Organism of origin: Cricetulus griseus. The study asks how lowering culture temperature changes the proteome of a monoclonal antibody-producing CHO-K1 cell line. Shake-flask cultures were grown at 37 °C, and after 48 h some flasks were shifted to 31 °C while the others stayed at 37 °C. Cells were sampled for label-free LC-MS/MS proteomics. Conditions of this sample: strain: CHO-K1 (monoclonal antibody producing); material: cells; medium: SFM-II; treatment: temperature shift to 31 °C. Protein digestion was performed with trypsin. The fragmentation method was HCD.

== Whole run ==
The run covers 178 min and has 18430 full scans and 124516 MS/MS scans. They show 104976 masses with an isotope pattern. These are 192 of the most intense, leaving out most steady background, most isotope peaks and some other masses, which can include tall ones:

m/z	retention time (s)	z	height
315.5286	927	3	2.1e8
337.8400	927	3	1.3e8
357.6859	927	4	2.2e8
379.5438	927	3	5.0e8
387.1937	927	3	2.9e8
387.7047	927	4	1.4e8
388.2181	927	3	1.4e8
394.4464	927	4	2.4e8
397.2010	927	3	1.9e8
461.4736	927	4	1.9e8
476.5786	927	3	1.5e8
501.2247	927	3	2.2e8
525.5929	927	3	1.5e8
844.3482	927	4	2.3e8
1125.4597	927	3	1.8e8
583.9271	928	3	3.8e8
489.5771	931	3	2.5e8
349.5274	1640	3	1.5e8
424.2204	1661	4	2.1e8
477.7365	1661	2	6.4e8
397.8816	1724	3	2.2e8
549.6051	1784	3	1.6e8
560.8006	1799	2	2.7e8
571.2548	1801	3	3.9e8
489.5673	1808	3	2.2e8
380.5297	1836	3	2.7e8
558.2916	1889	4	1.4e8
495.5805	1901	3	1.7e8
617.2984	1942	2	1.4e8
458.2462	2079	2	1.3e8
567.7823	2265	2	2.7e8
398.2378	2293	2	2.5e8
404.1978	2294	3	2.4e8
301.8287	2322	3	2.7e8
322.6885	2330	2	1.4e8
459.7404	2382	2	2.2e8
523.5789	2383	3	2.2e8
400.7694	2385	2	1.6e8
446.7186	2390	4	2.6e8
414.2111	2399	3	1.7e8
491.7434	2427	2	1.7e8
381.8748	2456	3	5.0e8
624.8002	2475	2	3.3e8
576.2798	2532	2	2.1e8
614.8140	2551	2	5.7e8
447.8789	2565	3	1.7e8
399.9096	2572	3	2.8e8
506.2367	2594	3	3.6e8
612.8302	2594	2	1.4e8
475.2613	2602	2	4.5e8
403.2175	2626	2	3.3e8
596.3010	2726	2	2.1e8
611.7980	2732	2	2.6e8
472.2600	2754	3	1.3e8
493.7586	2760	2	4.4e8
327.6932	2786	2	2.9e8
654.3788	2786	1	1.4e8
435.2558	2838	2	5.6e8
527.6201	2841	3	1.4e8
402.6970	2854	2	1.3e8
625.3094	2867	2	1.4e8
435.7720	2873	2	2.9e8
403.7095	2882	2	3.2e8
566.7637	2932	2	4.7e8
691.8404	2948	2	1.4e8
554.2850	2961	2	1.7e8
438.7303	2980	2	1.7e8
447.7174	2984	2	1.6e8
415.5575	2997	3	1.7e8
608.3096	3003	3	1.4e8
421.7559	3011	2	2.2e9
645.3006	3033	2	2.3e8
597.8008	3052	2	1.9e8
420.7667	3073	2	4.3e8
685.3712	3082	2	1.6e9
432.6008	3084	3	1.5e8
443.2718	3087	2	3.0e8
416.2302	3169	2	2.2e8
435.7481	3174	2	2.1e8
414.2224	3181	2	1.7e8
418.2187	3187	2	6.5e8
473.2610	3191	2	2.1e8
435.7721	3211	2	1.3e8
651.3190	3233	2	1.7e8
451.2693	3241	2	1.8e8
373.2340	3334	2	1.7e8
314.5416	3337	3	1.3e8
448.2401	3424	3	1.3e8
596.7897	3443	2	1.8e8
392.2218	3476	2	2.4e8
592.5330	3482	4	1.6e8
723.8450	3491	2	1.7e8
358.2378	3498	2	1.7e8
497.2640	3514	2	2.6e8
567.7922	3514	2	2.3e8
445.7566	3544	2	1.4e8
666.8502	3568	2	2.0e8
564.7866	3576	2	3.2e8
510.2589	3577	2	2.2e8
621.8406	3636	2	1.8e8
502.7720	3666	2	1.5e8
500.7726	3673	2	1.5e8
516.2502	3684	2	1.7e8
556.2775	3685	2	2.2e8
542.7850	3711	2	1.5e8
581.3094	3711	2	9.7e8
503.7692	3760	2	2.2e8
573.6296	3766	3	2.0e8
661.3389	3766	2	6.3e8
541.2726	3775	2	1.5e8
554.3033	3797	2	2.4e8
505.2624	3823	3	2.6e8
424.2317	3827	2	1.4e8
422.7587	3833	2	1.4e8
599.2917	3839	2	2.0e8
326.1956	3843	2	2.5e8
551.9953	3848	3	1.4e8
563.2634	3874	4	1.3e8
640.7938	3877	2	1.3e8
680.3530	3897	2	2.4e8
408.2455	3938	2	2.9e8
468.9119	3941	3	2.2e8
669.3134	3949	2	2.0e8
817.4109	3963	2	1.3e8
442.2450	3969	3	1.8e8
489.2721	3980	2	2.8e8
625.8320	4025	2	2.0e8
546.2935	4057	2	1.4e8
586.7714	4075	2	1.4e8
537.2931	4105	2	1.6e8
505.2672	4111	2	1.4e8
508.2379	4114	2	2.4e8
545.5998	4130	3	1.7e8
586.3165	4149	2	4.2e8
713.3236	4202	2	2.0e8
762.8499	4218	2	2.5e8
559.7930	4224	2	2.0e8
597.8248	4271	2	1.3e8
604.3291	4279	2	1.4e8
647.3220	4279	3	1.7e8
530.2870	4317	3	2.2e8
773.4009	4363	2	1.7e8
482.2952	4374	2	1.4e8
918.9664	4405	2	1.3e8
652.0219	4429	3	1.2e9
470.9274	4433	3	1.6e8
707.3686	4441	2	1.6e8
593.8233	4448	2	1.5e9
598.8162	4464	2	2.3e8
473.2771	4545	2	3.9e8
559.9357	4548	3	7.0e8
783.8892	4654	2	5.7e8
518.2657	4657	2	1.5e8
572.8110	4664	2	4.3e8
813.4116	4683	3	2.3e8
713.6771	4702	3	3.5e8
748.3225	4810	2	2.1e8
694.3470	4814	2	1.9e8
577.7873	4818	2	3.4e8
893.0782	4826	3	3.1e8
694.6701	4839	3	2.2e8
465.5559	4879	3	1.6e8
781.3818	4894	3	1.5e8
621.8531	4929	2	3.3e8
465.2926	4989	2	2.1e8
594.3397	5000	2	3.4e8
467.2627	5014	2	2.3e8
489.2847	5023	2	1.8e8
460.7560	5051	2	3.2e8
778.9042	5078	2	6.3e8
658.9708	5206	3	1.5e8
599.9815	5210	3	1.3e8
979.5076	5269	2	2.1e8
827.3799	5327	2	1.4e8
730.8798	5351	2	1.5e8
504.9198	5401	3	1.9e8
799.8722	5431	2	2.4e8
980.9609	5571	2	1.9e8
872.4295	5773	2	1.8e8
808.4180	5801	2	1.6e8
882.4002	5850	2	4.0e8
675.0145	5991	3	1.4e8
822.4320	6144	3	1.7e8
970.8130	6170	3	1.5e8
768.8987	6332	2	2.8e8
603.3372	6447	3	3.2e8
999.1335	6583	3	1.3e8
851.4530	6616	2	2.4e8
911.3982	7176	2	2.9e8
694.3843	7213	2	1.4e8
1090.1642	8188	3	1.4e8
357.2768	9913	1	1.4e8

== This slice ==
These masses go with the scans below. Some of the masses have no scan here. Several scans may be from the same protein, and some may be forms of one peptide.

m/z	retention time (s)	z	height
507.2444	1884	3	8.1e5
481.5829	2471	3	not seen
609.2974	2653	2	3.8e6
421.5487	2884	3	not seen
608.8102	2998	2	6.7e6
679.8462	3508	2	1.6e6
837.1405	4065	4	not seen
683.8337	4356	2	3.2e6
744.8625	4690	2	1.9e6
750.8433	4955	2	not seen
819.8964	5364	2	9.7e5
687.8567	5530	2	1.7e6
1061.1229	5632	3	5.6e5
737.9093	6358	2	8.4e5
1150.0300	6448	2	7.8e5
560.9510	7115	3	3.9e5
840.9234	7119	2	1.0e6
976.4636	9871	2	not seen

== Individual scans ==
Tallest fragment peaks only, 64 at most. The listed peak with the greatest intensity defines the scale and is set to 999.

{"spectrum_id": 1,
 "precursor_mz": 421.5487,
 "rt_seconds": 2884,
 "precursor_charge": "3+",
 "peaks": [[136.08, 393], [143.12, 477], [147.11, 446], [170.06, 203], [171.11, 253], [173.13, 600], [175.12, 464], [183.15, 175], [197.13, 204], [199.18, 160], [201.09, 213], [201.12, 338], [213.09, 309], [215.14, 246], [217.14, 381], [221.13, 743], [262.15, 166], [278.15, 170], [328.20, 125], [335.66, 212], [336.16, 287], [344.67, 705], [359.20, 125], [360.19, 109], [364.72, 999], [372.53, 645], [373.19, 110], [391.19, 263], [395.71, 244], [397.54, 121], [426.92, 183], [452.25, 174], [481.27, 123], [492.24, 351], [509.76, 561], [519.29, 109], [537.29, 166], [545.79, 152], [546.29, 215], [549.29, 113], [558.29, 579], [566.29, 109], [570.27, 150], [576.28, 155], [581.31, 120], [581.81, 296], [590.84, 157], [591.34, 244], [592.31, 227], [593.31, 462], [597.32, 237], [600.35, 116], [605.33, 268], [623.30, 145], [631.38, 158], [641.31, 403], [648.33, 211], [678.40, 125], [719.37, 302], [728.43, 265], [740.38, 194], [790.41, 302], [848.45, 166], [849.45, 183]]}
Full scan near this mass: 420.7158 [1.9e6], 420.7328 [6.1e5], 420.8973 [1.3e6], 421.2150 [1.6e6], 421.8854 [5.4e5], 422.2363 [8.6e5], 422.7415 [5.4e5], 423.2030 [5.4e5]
Fragment annotation: 175.12 = y1 +R; 262.15 = y2 +S; 391.19 = y3 +E; 519.29 = y4 +K; 648.33 = y5 +E; 719.37 = y6 +A; 790.41 = y7 +A; 395.71 = y7^2; 452.25 = y8^2 +L; 509.76 = y9^2 +D; 558.29 = y10^2 +P; 372.53 = y10^3; 549.29 = y10-H2O^2; 492.24 = b9-H2O^2; 217.14 = a2
Peptide candidates:
#1 FPDLAAEKESR, probability 0.99
From: Coiled-coil domain-containing protein 25 (Ccdc25, A0A8C2M417)

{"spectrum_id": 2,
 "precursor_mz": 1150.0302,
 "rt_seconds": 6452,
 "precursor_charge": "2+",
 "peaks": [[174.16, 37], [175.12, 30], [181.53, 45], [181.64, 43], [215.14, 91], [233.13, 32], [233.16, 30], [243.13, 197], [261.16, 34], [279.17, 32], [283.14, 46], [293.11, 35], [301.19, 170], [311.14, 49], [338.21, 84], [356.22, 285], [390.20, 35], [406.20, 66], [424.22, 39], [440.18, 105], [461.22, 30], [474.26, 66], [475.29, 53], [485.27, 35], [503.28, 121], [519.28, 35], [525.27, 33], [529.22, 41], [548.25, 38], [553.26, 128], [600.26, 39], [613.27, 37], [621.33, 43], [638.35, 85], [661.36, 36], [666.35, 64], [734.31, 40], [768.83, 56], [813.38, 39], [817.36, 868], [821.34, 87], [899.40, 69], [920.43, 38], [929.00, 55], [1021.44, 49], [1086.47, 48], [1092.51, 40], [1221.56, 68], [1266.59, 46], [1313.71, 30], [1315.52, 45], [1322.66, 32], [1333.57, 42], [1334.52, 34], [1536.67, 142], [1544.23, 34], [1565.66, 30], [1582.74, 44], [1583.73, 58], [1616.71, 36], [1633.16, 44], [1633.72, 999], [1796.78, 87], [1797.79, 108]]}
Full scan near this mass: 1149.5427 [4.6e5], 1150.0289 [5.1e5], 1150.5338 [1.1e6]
Fragment annotation: 301.19 = y3 +PGK; 461.22 = y4 +C[+57.0215]; 548.25 = y5 +S; 734.31 = y7 +GE; 821.34 = y8 +S; 920.43 = y9 +V; 1021.44 = y10 +T; 1092.51 = y11 +A; 1221.56 = y12 +E; 1536.67 = y15 +PSM; 768.83 = y15^2; 1633.72 = y16 +P; 817.36 = y16^2; 1796.78 = y17 +Y; 243.13 = b2 +EL; 356.22 = b3 +L; 503.28 = b4 +F; 666.35 = b5 +Y; 1616.71 = y16-NH3; 338.21 = b3-H2O; 485.27 = b4-H2O; 215.14 = a2; 475.29 = a4; 638.35 = a5; 233.16 = internal LF-CO; 261.16 = internal LF; 283.14 = internal FY-CO; 311.14 = internal FY; 424.22 = internal LFY; 1797.79 = y17 13C
Peptide candidates:
#1 ELLFYPPSMEATVSGESC[+57.0215]PGK, probability 0.99
From: Nodal modulator 1 (LOC100752363, A0A3L7HFY2)

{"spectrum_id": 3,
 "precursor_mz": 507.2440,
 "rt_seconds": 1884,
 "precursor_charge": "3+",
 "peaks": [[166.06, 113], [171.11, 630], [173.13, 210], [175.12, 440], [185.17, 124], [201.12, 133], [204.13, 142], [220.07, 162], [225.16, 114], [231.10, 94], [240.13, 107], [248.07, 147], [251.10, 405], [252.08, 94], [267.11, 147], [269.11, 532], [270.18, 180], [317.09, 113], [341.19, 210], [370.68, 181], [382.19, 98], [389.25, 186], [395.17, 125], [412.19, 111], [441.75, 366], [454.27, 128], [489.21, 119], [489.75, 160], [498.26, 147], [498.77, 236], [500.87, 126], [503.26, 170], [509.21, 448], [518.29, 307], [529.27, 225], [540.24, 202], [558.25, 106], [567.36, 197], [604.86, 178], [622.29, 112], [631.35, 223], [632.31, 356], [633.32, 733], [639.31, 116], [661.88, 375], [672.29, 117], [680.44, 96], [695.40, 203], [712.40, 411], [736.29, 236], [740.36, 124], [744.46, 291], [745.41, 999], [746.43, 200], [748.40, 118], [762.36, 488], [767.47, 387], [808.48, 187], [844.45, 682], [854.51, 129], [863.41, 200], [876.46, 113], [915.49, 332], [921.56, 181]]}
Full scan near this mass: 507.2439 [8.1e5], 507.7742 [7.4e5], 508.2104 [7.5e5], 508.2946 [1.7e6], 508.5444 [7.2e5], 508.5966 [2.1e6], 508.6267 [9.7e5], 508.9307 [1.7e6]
Fragment annotation: 175.12 = y1 +R; 389.25 = y3 +TI; 518.29 = y4 +E; 633.32 = y5 +D; 762.36 = y6 +E; 863.41 = y7 +T; 558.25 = b5; 240.13 = b2-H2O; 540.24 = b5-H2O; 639.31 = b6-H2O; 740.36 = b7-H2O; 370.68 = b7-H2O^2
Peptide candidates:
#1 EKQGDVTEDETIR, probability 0.99
From: Vacuolar protein-sorting-associated protein 36 (H671_1g2833, A0A061IPK7)

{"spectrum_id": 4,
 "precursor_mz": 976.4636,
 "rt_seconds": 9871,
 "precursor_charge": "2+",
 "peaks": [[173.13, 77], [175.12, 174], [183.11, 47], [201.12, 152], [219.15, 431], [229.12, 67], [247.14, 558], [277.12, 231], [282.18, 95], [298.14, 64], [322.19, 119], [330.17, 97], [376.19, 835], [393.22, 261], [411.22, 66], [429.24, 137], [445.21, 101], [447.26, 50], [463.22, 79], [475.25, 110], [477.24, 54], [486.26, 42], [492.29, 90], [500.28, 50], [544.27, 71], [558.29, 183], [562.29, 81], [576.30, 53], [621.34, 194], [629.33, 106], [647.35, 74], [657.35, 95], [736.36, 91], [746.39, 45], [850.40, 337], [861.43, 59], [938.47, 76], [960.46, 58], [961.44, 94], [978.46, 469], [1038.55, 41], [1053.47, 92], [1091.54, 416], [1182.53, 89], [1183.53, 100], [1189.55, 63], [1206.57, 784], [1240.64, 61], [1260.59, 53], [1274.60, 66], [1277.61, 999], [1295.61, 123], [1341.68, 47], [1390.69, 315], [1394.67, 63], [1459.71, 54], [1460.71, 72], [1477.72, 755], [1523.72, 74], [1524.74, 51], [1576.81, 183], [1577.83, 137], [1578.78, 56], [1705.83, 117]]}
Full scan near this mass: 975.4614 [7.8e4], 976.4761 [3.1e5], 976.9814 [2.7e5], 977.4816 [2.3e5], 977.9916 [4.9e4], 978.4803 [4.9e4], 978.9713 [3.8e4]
Fragment annotation: 175.12 = y1 +R; 322.19 = y2 +F; 938.47 = y8; 1053.47 = y9 +D; 1182.53 = y10 +E; 1295.61 = y11 +L; 1394.67 = y12 +V; 1523.72 = y13 +E; 201.12 = b2 +SL; 330.17 = b3 +E; 558.29 = b5 +VE; 657.35 = b6 +V; 1277.61 = y11-H2O; 183.11 = b2-H2O; 411.22 = b4-H2O; 173.13 = a2; 463.22 = internal SVEF; 1183.53 = y10 13C
Peptide candidates:
#1 SLEVEVLEDDVSSVEFR, probability 0.90
From: Nodal modulator 1 (LOC100752363, A0A3L7HFY2)
Likely interfering peptide: VFEVSLADLQNDEVAFR, 2+, precursor 976.48. Ions: 247.14 = b2; 376.19 = b3; 393.22 = y3; 475.25 = b4; 492.29 = y4; 562.29 = b5; 621.34 = y5; 736.36 = y6; 850.40 = y7; 978.46 = y8; 1091.54 = y9; 1206.57 = y10; 1576.81 = y14; 1705.83 = y15

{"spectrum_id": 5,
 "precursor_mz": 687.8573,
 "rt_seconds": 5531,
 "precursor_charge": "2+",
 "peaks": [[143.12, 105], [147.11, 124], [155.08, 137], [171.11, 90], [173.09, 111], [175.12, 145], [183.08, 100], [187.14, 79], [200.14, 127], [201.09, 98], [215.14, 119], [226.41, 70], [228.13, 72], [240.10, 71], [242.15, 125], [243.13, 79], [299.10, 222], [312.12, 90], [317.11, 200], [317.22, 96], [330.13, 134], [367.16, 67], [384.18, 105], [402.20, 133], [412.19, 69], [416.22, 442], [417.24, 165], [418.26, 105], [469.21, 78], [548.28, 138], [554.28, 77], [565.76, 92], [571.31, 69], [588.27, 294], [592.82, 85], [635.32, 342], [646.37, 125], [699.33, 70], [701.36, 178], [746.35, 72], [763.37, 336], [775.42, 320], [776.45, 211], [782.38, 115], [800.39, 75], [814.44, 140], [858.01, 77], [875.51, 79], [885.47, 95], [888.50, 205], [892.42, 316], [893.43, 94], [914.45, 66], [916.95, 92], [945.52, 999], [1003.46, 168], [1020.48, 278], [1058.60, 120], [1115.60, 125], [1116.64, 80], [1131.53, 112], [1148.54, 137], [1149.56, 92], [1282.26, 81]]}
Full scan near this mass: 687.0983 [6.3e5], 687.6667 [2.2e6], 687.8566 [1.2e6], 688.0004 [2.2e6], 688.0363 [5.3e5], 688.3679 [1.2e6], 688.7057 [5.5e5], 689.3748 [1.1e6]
Fragment annotation: 147.11 = y1 +K; 317.22 = y3 +GL; 418.26 = y4 +T; 646.37 = y6 +EV; 775.42 = y7 +E; 888.50 = y8 +L; 945.52 = y9 +G; 1058.60 = y10 +L; 317.11 = b4; 592.82 = y12-H2O^2; 299.10 = b4-H2O; 412.19 = b5-H2O; 469.21 = b6-H2O; 228.13 = internal GLG
Peptide candidates:
#1 DGSGLGLEEVTGLK, probability 0.99
From: ATPase family gene 2 protein homolog A (Spata5, G3HTL1)
Likely interfering peptide: EAELQQTLQQEQSMLER, 3+, precursor 687.67. Ions: 175.12 = y1; 201.09 = b2; 330.13 = b3; 417.24 = y3; 548.28 = y4; 635.32 = y5; 699.33 = b6; 763.37 = y6; 892.42 = y7; 1020.48 = y8; 1148.54 = y9

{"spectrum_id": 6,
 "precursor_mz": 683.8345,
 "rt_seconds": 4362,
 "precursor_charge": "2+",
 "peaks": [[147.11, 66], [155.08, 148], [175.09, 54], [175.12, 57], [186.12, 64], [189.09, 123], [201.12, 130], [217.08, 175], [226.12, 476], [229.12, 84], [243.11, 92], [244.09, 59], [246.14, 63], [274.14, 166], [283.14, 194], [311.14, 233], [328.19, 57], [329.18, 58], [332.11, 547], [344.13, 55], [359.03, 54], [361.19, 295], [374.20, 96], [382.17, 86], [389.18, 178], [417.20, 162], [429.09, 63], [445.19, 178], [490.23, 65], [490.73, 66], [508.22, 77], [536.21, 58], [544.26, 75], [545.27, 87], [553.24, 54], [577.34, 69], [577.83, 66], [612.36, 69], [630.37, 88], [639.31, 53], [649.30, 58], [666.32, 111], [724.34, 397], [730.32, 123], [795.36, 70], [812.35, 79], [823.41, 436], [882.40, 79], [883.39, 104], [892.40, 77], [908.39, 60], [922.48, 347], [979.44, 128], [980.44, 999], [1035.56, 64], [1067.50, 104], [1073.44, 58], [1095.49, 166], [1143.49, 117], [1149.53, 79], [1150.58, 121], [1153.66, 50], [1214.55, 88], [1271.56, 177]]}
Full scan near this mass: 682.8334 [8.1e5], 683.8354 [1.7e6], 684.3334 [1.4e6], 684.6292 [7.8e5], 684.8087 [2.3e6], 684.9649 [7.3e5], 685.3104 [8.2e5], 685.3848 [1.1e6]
Fragment annotation: 147.11 = y1 +K; 724.34 = y7; 823.41 = y8 +V; 922.48 = y9 +V; 1035.56 = y10 +I; 1150.58 = y11 +D; 217.08 = b2 +SE; 332.11 = b3 +D; 445.19 = b4 +I; 544.26 = b5 +V; 189.09 = a2; 417.20 = a4; 328.19 = internal DIV; 361.19 = internal GGFV
Peptide candidates:
#1 SEDIVVGC[+57.0215]GGFVK, probability 0.99
From: Nodal modulator 1 (LOC100752363, A0A3L7HFY2)

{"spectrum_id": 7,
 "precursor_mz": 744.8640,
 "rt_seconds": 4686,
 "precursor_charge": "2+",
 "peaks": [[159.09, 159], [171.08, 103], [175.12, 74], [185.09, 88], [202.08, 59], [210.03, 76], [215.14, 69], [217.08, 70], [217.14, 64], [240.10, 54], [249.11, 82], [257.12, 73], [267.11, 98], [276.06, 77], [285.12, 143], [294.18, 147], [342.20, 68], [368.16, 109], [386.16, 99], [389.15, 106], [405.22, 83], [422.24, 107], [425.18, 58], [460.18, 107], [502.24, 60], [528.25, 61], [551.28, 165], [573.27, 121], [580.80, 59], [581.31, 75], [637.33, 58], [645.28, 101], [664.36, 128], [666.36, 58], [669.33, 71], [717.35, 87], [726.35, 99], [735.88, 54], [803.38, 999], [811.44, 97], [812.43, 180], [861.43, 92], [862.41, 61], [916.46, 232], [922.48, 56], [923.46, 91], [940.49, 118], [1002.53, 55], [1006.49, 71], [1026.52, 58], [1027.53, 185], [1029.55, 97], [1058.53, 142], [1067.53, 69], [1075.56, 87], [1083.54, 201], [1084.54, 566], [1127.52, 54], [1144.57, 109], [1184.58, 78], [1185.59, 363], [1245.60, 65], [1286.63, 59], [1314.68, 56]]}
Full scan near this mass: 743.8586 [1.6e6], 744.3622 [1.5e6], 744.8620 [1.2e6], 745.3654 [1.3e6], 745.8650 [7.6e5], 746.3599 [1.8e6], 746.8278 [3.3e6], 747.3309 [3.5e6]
Fragment annotation: 175.12 = y1 +R; 803.38 = y7; 916.46 = y8 +L; 1029.55 = y9 +L; 1144.57 = y10 +D; 460.18 = b4; 573.27 = b5 +L; 342.20 = internal DLL; 389.15 = internal C[+57.0215]DL
Peptide candidates:
#1 LAC[+57.0215]DLLPC[+57.0215]NSGLR, probability 0.90
From: Ankyrin repeat domain-containing protein 39 isoform X1 (Ankrd39, A0A9J7K4A1)
Likely interfering peptide: GGSTTGSQFLEQFK, 2+, precursor 743.86. Ions: 202.08 = b3; 294.18 = y2; 422.24 = y3; 551.28 = y4; 664.36 = y5; 811.44 = y6; 1026.52 = y8; 1083.54 = y9; 1184.58 = y10

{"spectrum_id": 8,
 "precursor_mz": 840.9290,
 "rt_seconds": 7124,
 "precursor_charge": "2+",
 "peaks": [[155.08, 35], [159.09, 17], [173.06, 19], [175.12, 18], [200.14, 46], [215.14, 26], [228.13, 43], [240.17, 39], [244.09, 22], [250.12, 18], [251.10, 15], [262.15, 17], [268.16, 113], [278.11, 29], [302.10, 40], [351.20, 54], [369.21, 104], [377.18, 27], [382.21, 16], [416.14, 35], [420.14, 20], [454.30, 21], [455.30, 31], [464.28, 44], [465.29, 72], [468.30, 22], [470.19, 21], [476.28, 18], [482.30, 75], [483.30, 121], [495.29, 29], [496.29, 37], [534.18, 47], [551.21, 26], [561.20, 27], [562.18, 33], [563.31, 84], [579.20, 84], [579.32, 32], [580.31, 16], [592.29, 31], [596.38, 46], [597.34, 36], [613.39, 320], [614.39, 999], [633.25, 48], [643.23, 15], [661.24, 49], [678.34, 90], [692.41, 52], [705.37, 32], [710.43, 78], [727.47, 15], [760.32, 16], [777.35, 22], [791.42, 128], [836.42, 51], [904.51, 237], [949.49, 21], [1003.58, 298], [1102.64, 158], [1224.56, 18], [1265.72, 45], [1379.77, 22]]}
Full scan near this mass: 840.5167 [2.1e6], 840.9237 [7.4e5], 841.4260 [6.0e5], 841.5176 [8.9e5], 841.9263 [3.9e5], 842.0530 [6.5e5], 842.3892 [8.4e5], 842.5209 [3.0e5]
Fragment annotation: 175.12 = y1 +R; 262.15 = y2 +S; 476.28 = y4 +TL; 563.31 = y5 +S; 678.34 = y6 +D; 791.42 = y7 +L; 904.51 = y8 +L; 1003.58 = y9 +V; 1102.64 = y10 +V; 1265.72 = y11 +Y; 1379.77 = y12 +N; 173.06 = b2 +DG; 302.10 = b3 +E; 416.14 = b4 +N; 579.20 = b5 +Y; 777.35 = b7 +VV; 561.20 = b5-H2O; 562.18 = b5-NH3; 661.24 = b6-NH3; 760.32 = b7-NH3; 551.21 = a5; 377.18 = internal NYV
Peptide candidates:
#1 DGENYVVLLDSTLSR, probability 0.90
From: Nodal modulator 1 (LOC100752363, A0A3L7HFY2)

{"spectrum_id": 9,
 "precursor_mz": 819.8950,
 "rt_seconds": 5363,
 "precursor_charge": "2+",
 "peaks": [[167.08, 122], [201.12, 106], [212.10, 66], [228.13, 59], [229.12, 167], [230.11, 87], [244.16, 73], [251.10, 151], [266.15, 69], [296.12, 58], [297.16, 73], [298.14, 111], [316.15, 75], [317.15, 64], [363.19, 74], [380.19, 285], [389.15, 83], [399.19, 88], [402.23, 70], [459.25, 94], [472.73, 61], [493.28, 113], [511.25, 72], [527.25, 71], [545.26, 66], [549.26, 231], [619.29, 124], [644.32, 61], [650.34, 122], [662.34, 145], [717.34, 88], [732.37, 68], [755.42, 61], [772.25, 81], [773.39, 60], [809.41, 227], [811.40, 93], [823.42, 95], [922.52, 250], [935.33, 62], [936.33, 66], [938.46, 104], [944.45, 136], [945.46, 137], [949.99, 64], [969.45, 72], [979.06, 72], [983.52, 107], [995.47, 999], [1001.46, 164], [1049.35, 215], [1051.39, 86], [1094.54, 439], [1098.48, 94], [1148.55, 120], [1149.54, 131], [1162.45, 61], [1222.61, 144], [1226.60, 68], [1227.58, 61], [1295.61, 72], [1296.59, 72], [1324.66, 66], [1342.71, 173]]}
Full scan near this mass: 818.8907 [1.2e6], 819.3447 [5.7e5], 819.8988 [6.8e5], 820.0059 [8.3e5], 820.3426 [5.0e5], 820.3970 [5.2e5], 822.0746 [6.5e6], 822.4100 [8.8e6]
Fragment annotation: 363.19 = y3 +STR; 549.26 = y5 +GE; 662.34 = y6 +L; 809.41 = y7 +F; 938.46 = y8 +E; 995.47 = y9 +G; 1094.54 = y10 +V; 1222.61 = y11 +Q; 229.12 = b2 +LD; 316.15 = b3 +S; 545.26 = b5 +TQ; 644.32 = b6 +V; 298.14 = b3-H2O; 399.19 = b4-H2O; 527.25 = b5-H2O; 201.12 = a2; 212.10 = internal TQ-H2O; 228.13 = internal QV; 230.11 = internal TQ; 317.15 = internal STQ
Peptide candidates:
#1 LDSTQVGEFLGESTR, probability 0.99
From: ADP ribosylation factor guanine nucleotide exchange factor 2 (Arfgef2, A0A8C2MHG9)
Likely interfering peptide: DMHGDSEYNIM[+15.9949]FGPDIC[+57.0215]GPGTK, 3+, precursor 819.67. Ions: 402.23 = y4; 459.25 = y5; 619.29 = y6; 732.37 = y7; 772.25 = b7; 944.45 = y9; 1001.46 = y10; 1148.55 = y11

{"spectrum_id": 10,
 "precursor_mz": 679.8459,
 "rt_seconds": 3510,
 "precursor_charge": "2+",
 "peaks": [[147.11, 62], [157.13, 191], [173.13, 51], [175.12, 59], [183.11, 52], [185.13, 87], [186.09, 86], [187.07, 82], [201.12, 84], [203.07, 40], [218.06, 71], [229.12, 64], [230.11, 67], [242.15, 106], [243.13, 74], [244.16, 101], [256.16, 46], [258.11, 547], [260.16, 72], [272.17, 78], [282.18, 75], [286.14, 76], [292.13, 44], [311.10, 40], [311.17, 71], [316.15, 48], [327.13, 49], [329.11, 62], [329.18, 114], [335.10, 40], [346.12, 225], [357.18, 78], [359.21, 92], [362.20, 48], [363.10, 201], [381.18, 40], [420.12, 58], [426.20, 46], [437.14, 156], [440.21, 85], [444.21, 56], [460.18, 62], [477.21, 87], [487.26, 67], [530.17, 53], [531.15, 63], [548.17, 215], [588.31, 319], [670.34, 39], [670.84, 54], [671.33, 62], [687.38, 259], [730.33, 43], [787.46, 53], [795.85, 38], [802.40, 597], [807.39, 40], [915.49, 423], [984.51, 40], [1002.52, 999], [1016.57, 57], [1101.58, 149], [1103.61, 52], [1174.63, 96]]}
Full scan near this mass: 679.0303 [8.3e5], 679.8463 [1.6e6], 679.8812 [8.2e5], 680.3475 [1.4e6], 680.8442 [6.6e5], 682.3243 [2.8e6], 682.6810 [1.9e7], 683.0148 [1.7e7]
Fragment annotation: 175.12 = y1 +R; 272.17 = y2 +P; 359.21 = y3 +S; 487.26 = y4 +Q; 588.31 = y5 +T; 687.38 = y6 +V; 802.40 = y7 +D; 915.49 = y8 +L; 1002.52 = y9 +S; 1101.58 = y10 +V; 258.11 = b3 +AGE; 357.18 = b4 +V; 444.21 = b5 +S; 670.34 = y6-NH3; 984.51 = y9-H2O; 426.20 = b5-H2O; 230.11 = a3; 329.18 = a4; 670.84 = parent-H2O^2; 671.33 = parent-NH3^2; 173.13 = internal SL-CO; 183.11 = internal SL-H2O; 187.07 = internal GE; 201.12 = internal SL; 229.12 = internal EV; 286.14 = internal GEV; 316.15 = internal EVS
Peptide candidates:
#1 AGEVSLDVTQSPR, probability 0.99
From: ATPase family gene 2 protein homolog A (Spata5, G3HTL1)
Likely interfering peptide: AIASTGANVIVTGGK, 2+, precursor 679.88. Ions: 147.11 = y1; 185.13 = b2; 256.16 = b3; 362.20 = y4; 1016.57 = y11; 1103.61 = y12; 1174.63 = y13

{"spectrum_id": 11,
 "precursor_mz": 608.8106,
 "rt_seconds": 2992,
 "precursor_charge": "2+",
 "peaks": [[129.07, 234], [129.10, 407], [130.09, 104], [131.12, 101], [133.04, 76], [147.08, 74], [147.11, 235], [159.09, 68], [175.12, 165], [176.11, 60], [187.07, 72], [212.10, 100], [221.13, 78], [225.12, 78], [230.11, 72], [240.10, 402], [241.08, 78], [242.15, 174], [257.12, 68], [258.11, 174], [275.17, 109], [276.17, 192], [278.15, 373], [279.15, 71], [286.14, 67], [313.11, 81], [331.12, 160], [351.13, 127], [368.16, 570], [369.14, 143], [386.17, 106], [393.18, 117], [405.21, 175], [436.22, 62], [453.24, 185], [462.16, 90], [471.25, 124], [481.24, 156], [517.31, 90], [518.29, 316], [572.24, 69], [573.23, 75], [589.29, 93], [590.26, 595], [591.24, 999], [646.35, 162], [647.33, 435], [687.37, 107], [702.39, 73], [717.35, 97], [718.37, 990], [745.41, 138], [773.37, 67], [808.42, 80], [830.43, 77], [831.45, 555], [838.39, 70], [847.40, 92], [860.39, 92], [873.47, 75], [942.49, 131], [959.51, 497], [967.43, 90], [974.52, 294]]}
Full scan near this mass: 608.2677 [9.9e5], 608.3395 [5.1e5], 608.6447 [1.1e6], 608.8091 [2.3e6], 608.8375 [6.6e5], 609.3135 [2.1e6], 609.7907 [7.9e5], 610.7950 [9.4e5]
Fragment annotation: 175.12 = y1 +R; 276.17 = y2 +T; 405.21 = y3 +E; 518.29 = y4 +I; 647.33 = y5 +E; 718.37 = y6 +A; 831.45 = y7 +L; 959.51 = y8 +Q; 258.11 = b2 +EQ; 386.17 = b3 +Q; 942.49 = y8-NH3; 471.25 = y8-H2O^2; 240.10 = b2-H2O; 241.08 = b2-NH3; 368.16 = b3-H2O; 369.14 = b3-NH3; 481.24 = b4-H2O; 230.11 = a2; 242.15 = internal QL; 257.12 = internal QQ
Peptide candidates:
#1 EQQLAEIETR, probability 0.99
From: Nodal modulator 1 (LOC100752363, A0A3L7HFY2)

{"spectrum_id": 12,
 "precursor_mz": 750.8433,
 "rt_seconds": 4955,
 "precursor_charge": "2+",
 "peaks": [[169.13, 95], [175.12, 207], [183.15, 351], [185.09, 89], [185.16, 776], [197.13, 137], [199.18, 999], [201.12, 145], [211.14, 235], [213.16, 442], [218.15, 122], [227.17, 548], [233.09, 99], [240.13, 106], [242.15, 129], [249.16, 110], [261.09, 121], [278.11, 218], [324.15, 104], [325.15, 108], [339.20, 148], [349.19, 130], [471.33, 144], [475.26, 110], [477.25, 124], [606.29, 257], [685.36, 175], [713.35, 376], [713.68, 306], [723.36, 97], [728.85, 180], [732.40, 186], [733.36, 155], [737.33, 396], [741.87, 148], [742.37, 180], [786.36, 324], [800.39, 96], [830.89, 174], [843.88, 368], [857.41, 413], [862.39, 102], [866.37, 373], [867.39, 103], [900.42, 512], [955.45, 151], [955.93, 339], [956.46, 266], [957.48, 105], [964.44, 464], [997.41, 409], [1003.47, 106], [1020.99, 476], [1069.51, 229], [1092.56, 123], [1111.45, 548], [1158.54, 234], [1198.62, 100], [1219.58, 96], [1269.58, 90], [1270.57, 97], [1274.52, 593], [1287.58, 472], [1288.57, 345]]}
Fragment annotation: 218.15 = y2 +AK; 349.19 = y3 +M; 477.25 = y4 +Q; 606.29 = y5 +E; 737.33 = y6 +M; 866.37 = y7 +E; 997.41 = y8 +M; 1111.45 = y9 +N; 1274.52 = y10 +Y; 227.17 = b2 +LL; 201.12 = y2-NH3; 199.18 = a2
Peptide candidates:
#1 LLYNMEMEQMAK, probability 0.99
From: ADP ribosylation factor guanine nucleotide exchange factor 2 (Arfgef2, A0A8C2MHG9)
Likely interfering peptide: IVESDVGDSFYIR, 2+, precursor 750.37. Ions: 175.12 = y1; 213.16 = b2; 800.39 = y6; 857.41 = y7; 1158.54 = y10; 1287.58 = y11

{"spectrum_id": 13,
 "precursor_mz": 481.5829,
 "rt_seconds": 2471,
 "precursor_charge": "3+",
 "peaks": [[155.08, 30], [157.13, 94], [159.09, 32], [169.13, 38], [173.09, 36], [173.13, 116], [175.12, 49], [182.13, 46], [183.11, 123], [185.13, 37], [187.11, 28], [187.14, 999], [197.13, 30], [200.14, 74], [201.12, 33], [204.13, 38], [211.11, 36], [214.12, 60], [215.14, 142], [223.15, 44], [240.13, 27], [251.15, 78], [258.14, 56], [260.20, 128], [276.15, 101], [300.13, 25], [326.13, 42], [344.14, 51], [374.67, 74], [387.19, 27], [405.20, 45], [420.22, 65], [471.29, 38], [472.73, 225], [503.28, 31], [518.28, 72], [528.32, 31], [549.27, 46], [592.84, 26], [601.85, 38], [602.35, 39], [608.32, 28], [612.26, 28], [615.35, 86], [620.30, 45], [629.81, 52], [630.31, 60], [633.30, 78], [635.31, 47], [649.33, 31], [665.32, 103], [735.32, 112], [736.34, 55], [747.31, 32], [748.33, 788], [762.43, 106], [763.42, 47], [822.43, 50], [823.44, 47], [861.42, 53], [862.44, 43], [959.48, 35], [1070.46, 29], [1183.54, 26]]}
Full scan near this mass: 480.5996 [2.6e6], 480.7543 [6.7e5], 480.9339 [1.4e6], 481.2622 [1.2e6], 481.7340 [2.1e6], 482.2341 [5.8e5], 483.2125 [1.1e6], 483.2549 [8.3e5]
Fragment annotation: 260.20 = y2 +LK; 503.28 = y5 +GAD; 602.35 = y6 +V; 822.43 = y8 +GY; 959.48 = y9 +H; 629.81 = y12^2 +NNA; 665.32 = y13^2 +A; 185.13 = b2 +LA; 1183.54 = b12; 157.13 = a2; 630.31 = y12^2 13C
Peptide candidates:
#1 LANNAHGYVGADLK, probability 0.90
From: ATPase family gene 2 protein homolog A (Spata5, G3HTL1)
Likely interfering peptide: TIDDLEEK, 2+, precursor 481.73. Ions: 215.14 = b2; 276.15 = y2; 405.20 = y3; 518.28 = y4; 633.30 = y5; 748.33 = y6; 861.42 = y7

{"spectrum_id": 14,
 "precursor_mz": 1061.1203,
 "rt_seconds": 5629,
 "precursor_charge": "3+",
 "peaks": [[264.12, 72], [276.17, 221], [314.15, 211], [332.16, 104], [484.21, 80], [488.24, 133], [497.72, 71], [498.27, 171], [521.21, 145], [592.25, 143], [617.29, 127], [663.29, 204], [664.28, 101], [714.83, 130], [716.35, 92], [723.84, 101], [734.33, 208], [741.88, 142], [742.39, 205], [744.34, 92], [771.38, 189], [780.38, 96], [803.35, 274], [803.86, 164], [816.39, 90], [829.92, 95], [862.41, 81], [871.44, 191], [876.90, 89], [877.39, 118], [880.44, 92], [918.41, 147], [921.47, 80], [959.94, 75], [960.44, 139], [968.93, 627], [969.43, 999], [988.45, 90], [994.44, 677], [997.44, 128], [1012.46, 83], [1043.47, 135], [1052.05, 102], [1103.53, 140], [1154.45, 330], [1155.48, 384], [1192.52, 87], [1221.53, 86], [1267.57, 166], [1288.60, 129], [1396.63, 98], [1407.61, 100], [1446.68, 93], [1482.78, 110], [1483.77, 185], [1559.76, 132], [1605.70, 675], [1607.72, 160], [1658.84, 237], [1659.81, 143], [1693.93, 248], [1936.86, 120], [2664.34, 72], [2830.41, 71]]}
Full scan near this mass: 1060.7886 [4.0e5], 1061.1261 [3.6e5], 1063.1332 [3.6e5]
Fragment annotation: 521.21 = y4; 592.25 = y5 +A; 663.29 = y6 +A; 734.33 = y7 +A; 994.44 = y9 +PY; 497.72 = y9^2; 1154.45 = y10 +C[+57.0215]; 1267.57 = y11 +L; 744.34 = b7; 484.21 = b5-H2O; 1221.53 = b12-H2O; 716.35 = a7
Peptide candidates:
#1 TGLDDLEASSSYSSNEQQLC[+57.0215]PYAAAGEC[+57.0215]R at M+2, probability 0.85
From: E3 ubiquitin-protein ligase makorin-2 (Mkrn2, A0A3L7H7K3)

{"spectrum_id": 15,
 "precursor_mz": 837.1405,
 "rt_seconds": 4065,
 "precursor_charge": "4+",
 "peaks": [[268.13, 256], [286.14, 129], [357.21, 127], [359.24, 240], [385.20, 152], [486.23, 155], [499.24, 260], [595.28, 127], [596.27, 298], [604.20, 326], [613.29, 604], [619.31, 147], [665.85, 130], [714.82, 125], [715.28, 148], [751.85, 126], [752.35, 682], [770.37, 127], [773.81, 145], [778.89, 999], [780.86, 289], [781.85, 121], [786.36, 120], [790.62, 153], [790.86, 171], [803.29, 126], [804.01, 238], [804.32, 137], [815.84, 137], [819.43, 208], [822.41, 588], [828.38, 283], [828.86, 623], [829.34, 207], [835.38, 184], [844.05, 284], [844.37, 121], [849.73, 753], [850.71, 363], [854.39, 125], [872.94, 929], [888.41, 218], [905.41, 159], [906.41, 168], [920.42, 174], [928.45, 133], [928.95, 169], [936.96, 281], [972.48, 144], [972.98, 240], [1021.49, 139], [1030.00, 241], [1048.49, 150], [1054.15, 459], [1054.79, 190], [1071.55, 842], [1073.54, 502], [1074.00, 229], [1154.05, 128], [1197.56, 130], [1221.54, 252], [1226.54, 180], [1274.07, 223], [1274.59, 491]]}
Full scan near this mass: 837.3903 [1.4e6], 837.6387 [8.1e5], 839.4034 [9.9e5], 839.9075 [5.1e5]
Fragment annotation: 359.24 = y3 +AIR; 1071.55 = y9; 665.85 = y11^2 +MK; 778.89 = y13^2 +PE; 822.41 = y14^2 +S; 872.94 = y15^2 +T; 936.96 = y16^2 +Q; 972.48 = y17^2 +A; 1030.00 = y18^2 +D; 1274.07 = y23^2; 849.73 = y23^3; 790.62 = y29^4; 920.42 = b26^3; 819.43 = y7-H2O; 928.45 = y16-NH3^2; 1021.49 = y18-NH3^2; 268.13 = internal PST-H2O; 286.14 = internal PST; 385.20 = internal VPST; 486.23 = internal PEMK; 604.20 = internal PGSC[+57.0215]SD; 613.29 = internal PSTVNN; 790.86 = y29^4 13C; 928.95 = y16-NH3^2 13C; 972.98 = y17^2 13C
Peptide candidates:
#1 SVPSTVNNPGSC[+57.0215]SDAQTSPEMKPHSYLDAIR, probability 0.90
From: E3 ubiquitin-protein ligase makorin-2 (Mkrn2, A0A3L7H7K3)

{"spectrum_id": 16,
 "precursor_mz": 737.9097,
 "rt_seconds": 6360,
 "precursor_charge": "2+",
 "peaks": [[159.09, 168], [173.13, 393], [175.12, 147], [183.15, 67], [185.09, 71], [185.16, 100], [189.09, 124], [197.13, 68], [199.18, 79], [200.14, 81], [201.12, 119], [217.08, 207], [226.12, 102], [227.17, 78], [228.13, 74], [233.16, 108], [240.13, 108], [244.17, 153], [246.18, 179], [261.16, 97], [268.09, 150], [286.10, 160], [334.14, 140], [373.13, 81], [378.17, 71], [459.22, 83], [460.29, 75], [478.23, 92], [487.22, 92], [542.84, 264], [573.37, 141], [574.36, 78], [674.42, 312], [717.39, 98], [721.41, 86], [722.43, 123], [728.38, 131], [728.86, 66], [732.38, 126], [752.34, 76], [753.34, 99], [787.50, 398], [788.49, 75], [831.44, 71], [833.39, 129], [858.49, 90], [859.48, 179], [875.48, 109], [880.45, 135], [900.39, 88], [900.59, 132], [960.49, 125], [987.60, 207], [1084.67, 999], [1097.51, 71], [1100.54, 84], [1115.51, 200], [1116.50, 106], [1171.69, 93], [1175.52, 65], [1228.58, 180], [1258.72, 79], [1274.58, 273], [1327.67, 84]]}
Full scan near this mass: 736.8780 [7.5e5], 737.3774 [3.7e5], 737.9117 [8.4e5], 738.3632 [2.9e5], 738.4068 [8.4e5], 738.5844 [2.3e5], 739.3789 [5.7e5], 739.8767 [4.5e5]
Fragment annotation: 175.12 = y1 +R; 460.29 = y4 +TAI; 573.37 = y5 +L; 674.42 = y6 +T; 787.50 = y7 +L; 900.59 = y8 +I; 1084.67 = y10 +PS; 542.84 = y10^2; 1171.69 = y11 +S; 1258.72 = y12 +S; 217.08 = b2 +DT; 286.10 = b3-H2O; 373.13 = b4-H2O; 189.09 = a2
Peptide candidates:
#1 DTSSPSILTLTAIR, probability 0.99
From: Nodal modulator 1 (LOC100752363, A0A3L7HFY2)

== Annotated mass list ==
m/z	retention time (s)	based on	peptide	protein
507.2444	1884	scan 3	EKQGDVTEDETIR	Vacuolar protein-sorting-associated protein 36 (A0A061IPK7)
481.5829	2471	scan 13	LANNAHGYVGADLK	Spata5
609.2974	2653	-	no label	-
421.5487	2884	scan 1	FPDLAAEKESR	Ccdc25
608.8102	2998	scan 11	EQQLAEIETR	Nodal modulator 1 (A0A3L7HFY2)
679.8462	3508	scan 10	AGEVSLDVTQSPR	Spata5
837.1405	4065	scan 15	SVPSTVNNPGSC[+57.0215]SDAQTSPEMKPHSYLDAIR	Mkrn2
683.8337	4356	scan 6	SEDIVVGC[+57.0215]GGFVK	Nodal modulator 1 (A0A3L7HFY2)
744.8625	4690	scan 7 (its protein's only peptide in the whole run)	LAC[+57.0215]DLLPC[+57.0215]NSGLR	Ankrd39 (rests on one peptide)
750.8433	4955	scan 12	LLYNMEMEQMAK	Arfgef2
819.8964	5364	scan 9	LDSTQVGEFLGESTR	Arfgef2
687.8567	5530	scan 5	DGSGLGLEEVTGLK	Spata5
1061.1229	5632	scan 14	TGLDDLEASSSYSSNEQQLC[+57.0215]PYAAAGEC[+57.0215]R at M+2	Mkrn2
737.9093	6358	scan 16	DTSSPSILTLTAIR	Nodal modulator 1 (A0A3L7HFY2)
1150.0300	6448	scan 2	ELLFYPPSMEATVSGESC[+57.0215]PGK	Nodal modulator 1 (A0A3L7HFY2)
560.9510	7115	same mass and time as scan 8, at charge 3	DGENYVVLLDSTLSR	Nodal modulator 1 (A0A3L7HFY2)
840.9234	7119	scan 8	DGENYVVLLDSTLSR	Nodal modulator 1 (A0A3L7HFY2)
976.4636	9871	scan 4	SLEVEVLEDDVSSVEFR	Nodal modulator 1 (A0A3L7HFY2)

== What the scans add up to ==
- Scans 2, 4, 6, 8, 11 and 16: 6 peptides of Nodal modulator 1 (LOC100752363, A0A3L7HFY2). These scans cover residues 27-39, 565-581, 647-660, 703-712, 766-786 and 1101-1115 of its 1217 residues.
- Scans 5, 10 and 13: 3 peptides of ATPase family gene 2 protein homolog A (Spata5, G3HTL1). These scans cover residues 263-289 and 552-565 of its 893 residues.
- Scans 9 and 12: 2 peptides of ADP ribosylation factor guanine nucleotide exchange factor 2 (Arfgef2, A0A8C2MHG9). These scans cover residues 695-709 and 861-872 of its 1792 residues.
- Scans 14 and 15: 2 peptides of E3 ubiquitin-protein ligase makorin-2 (Mkrn2, A0A3L7H7K3). These scans cover residues 122-181 of its 417 residues.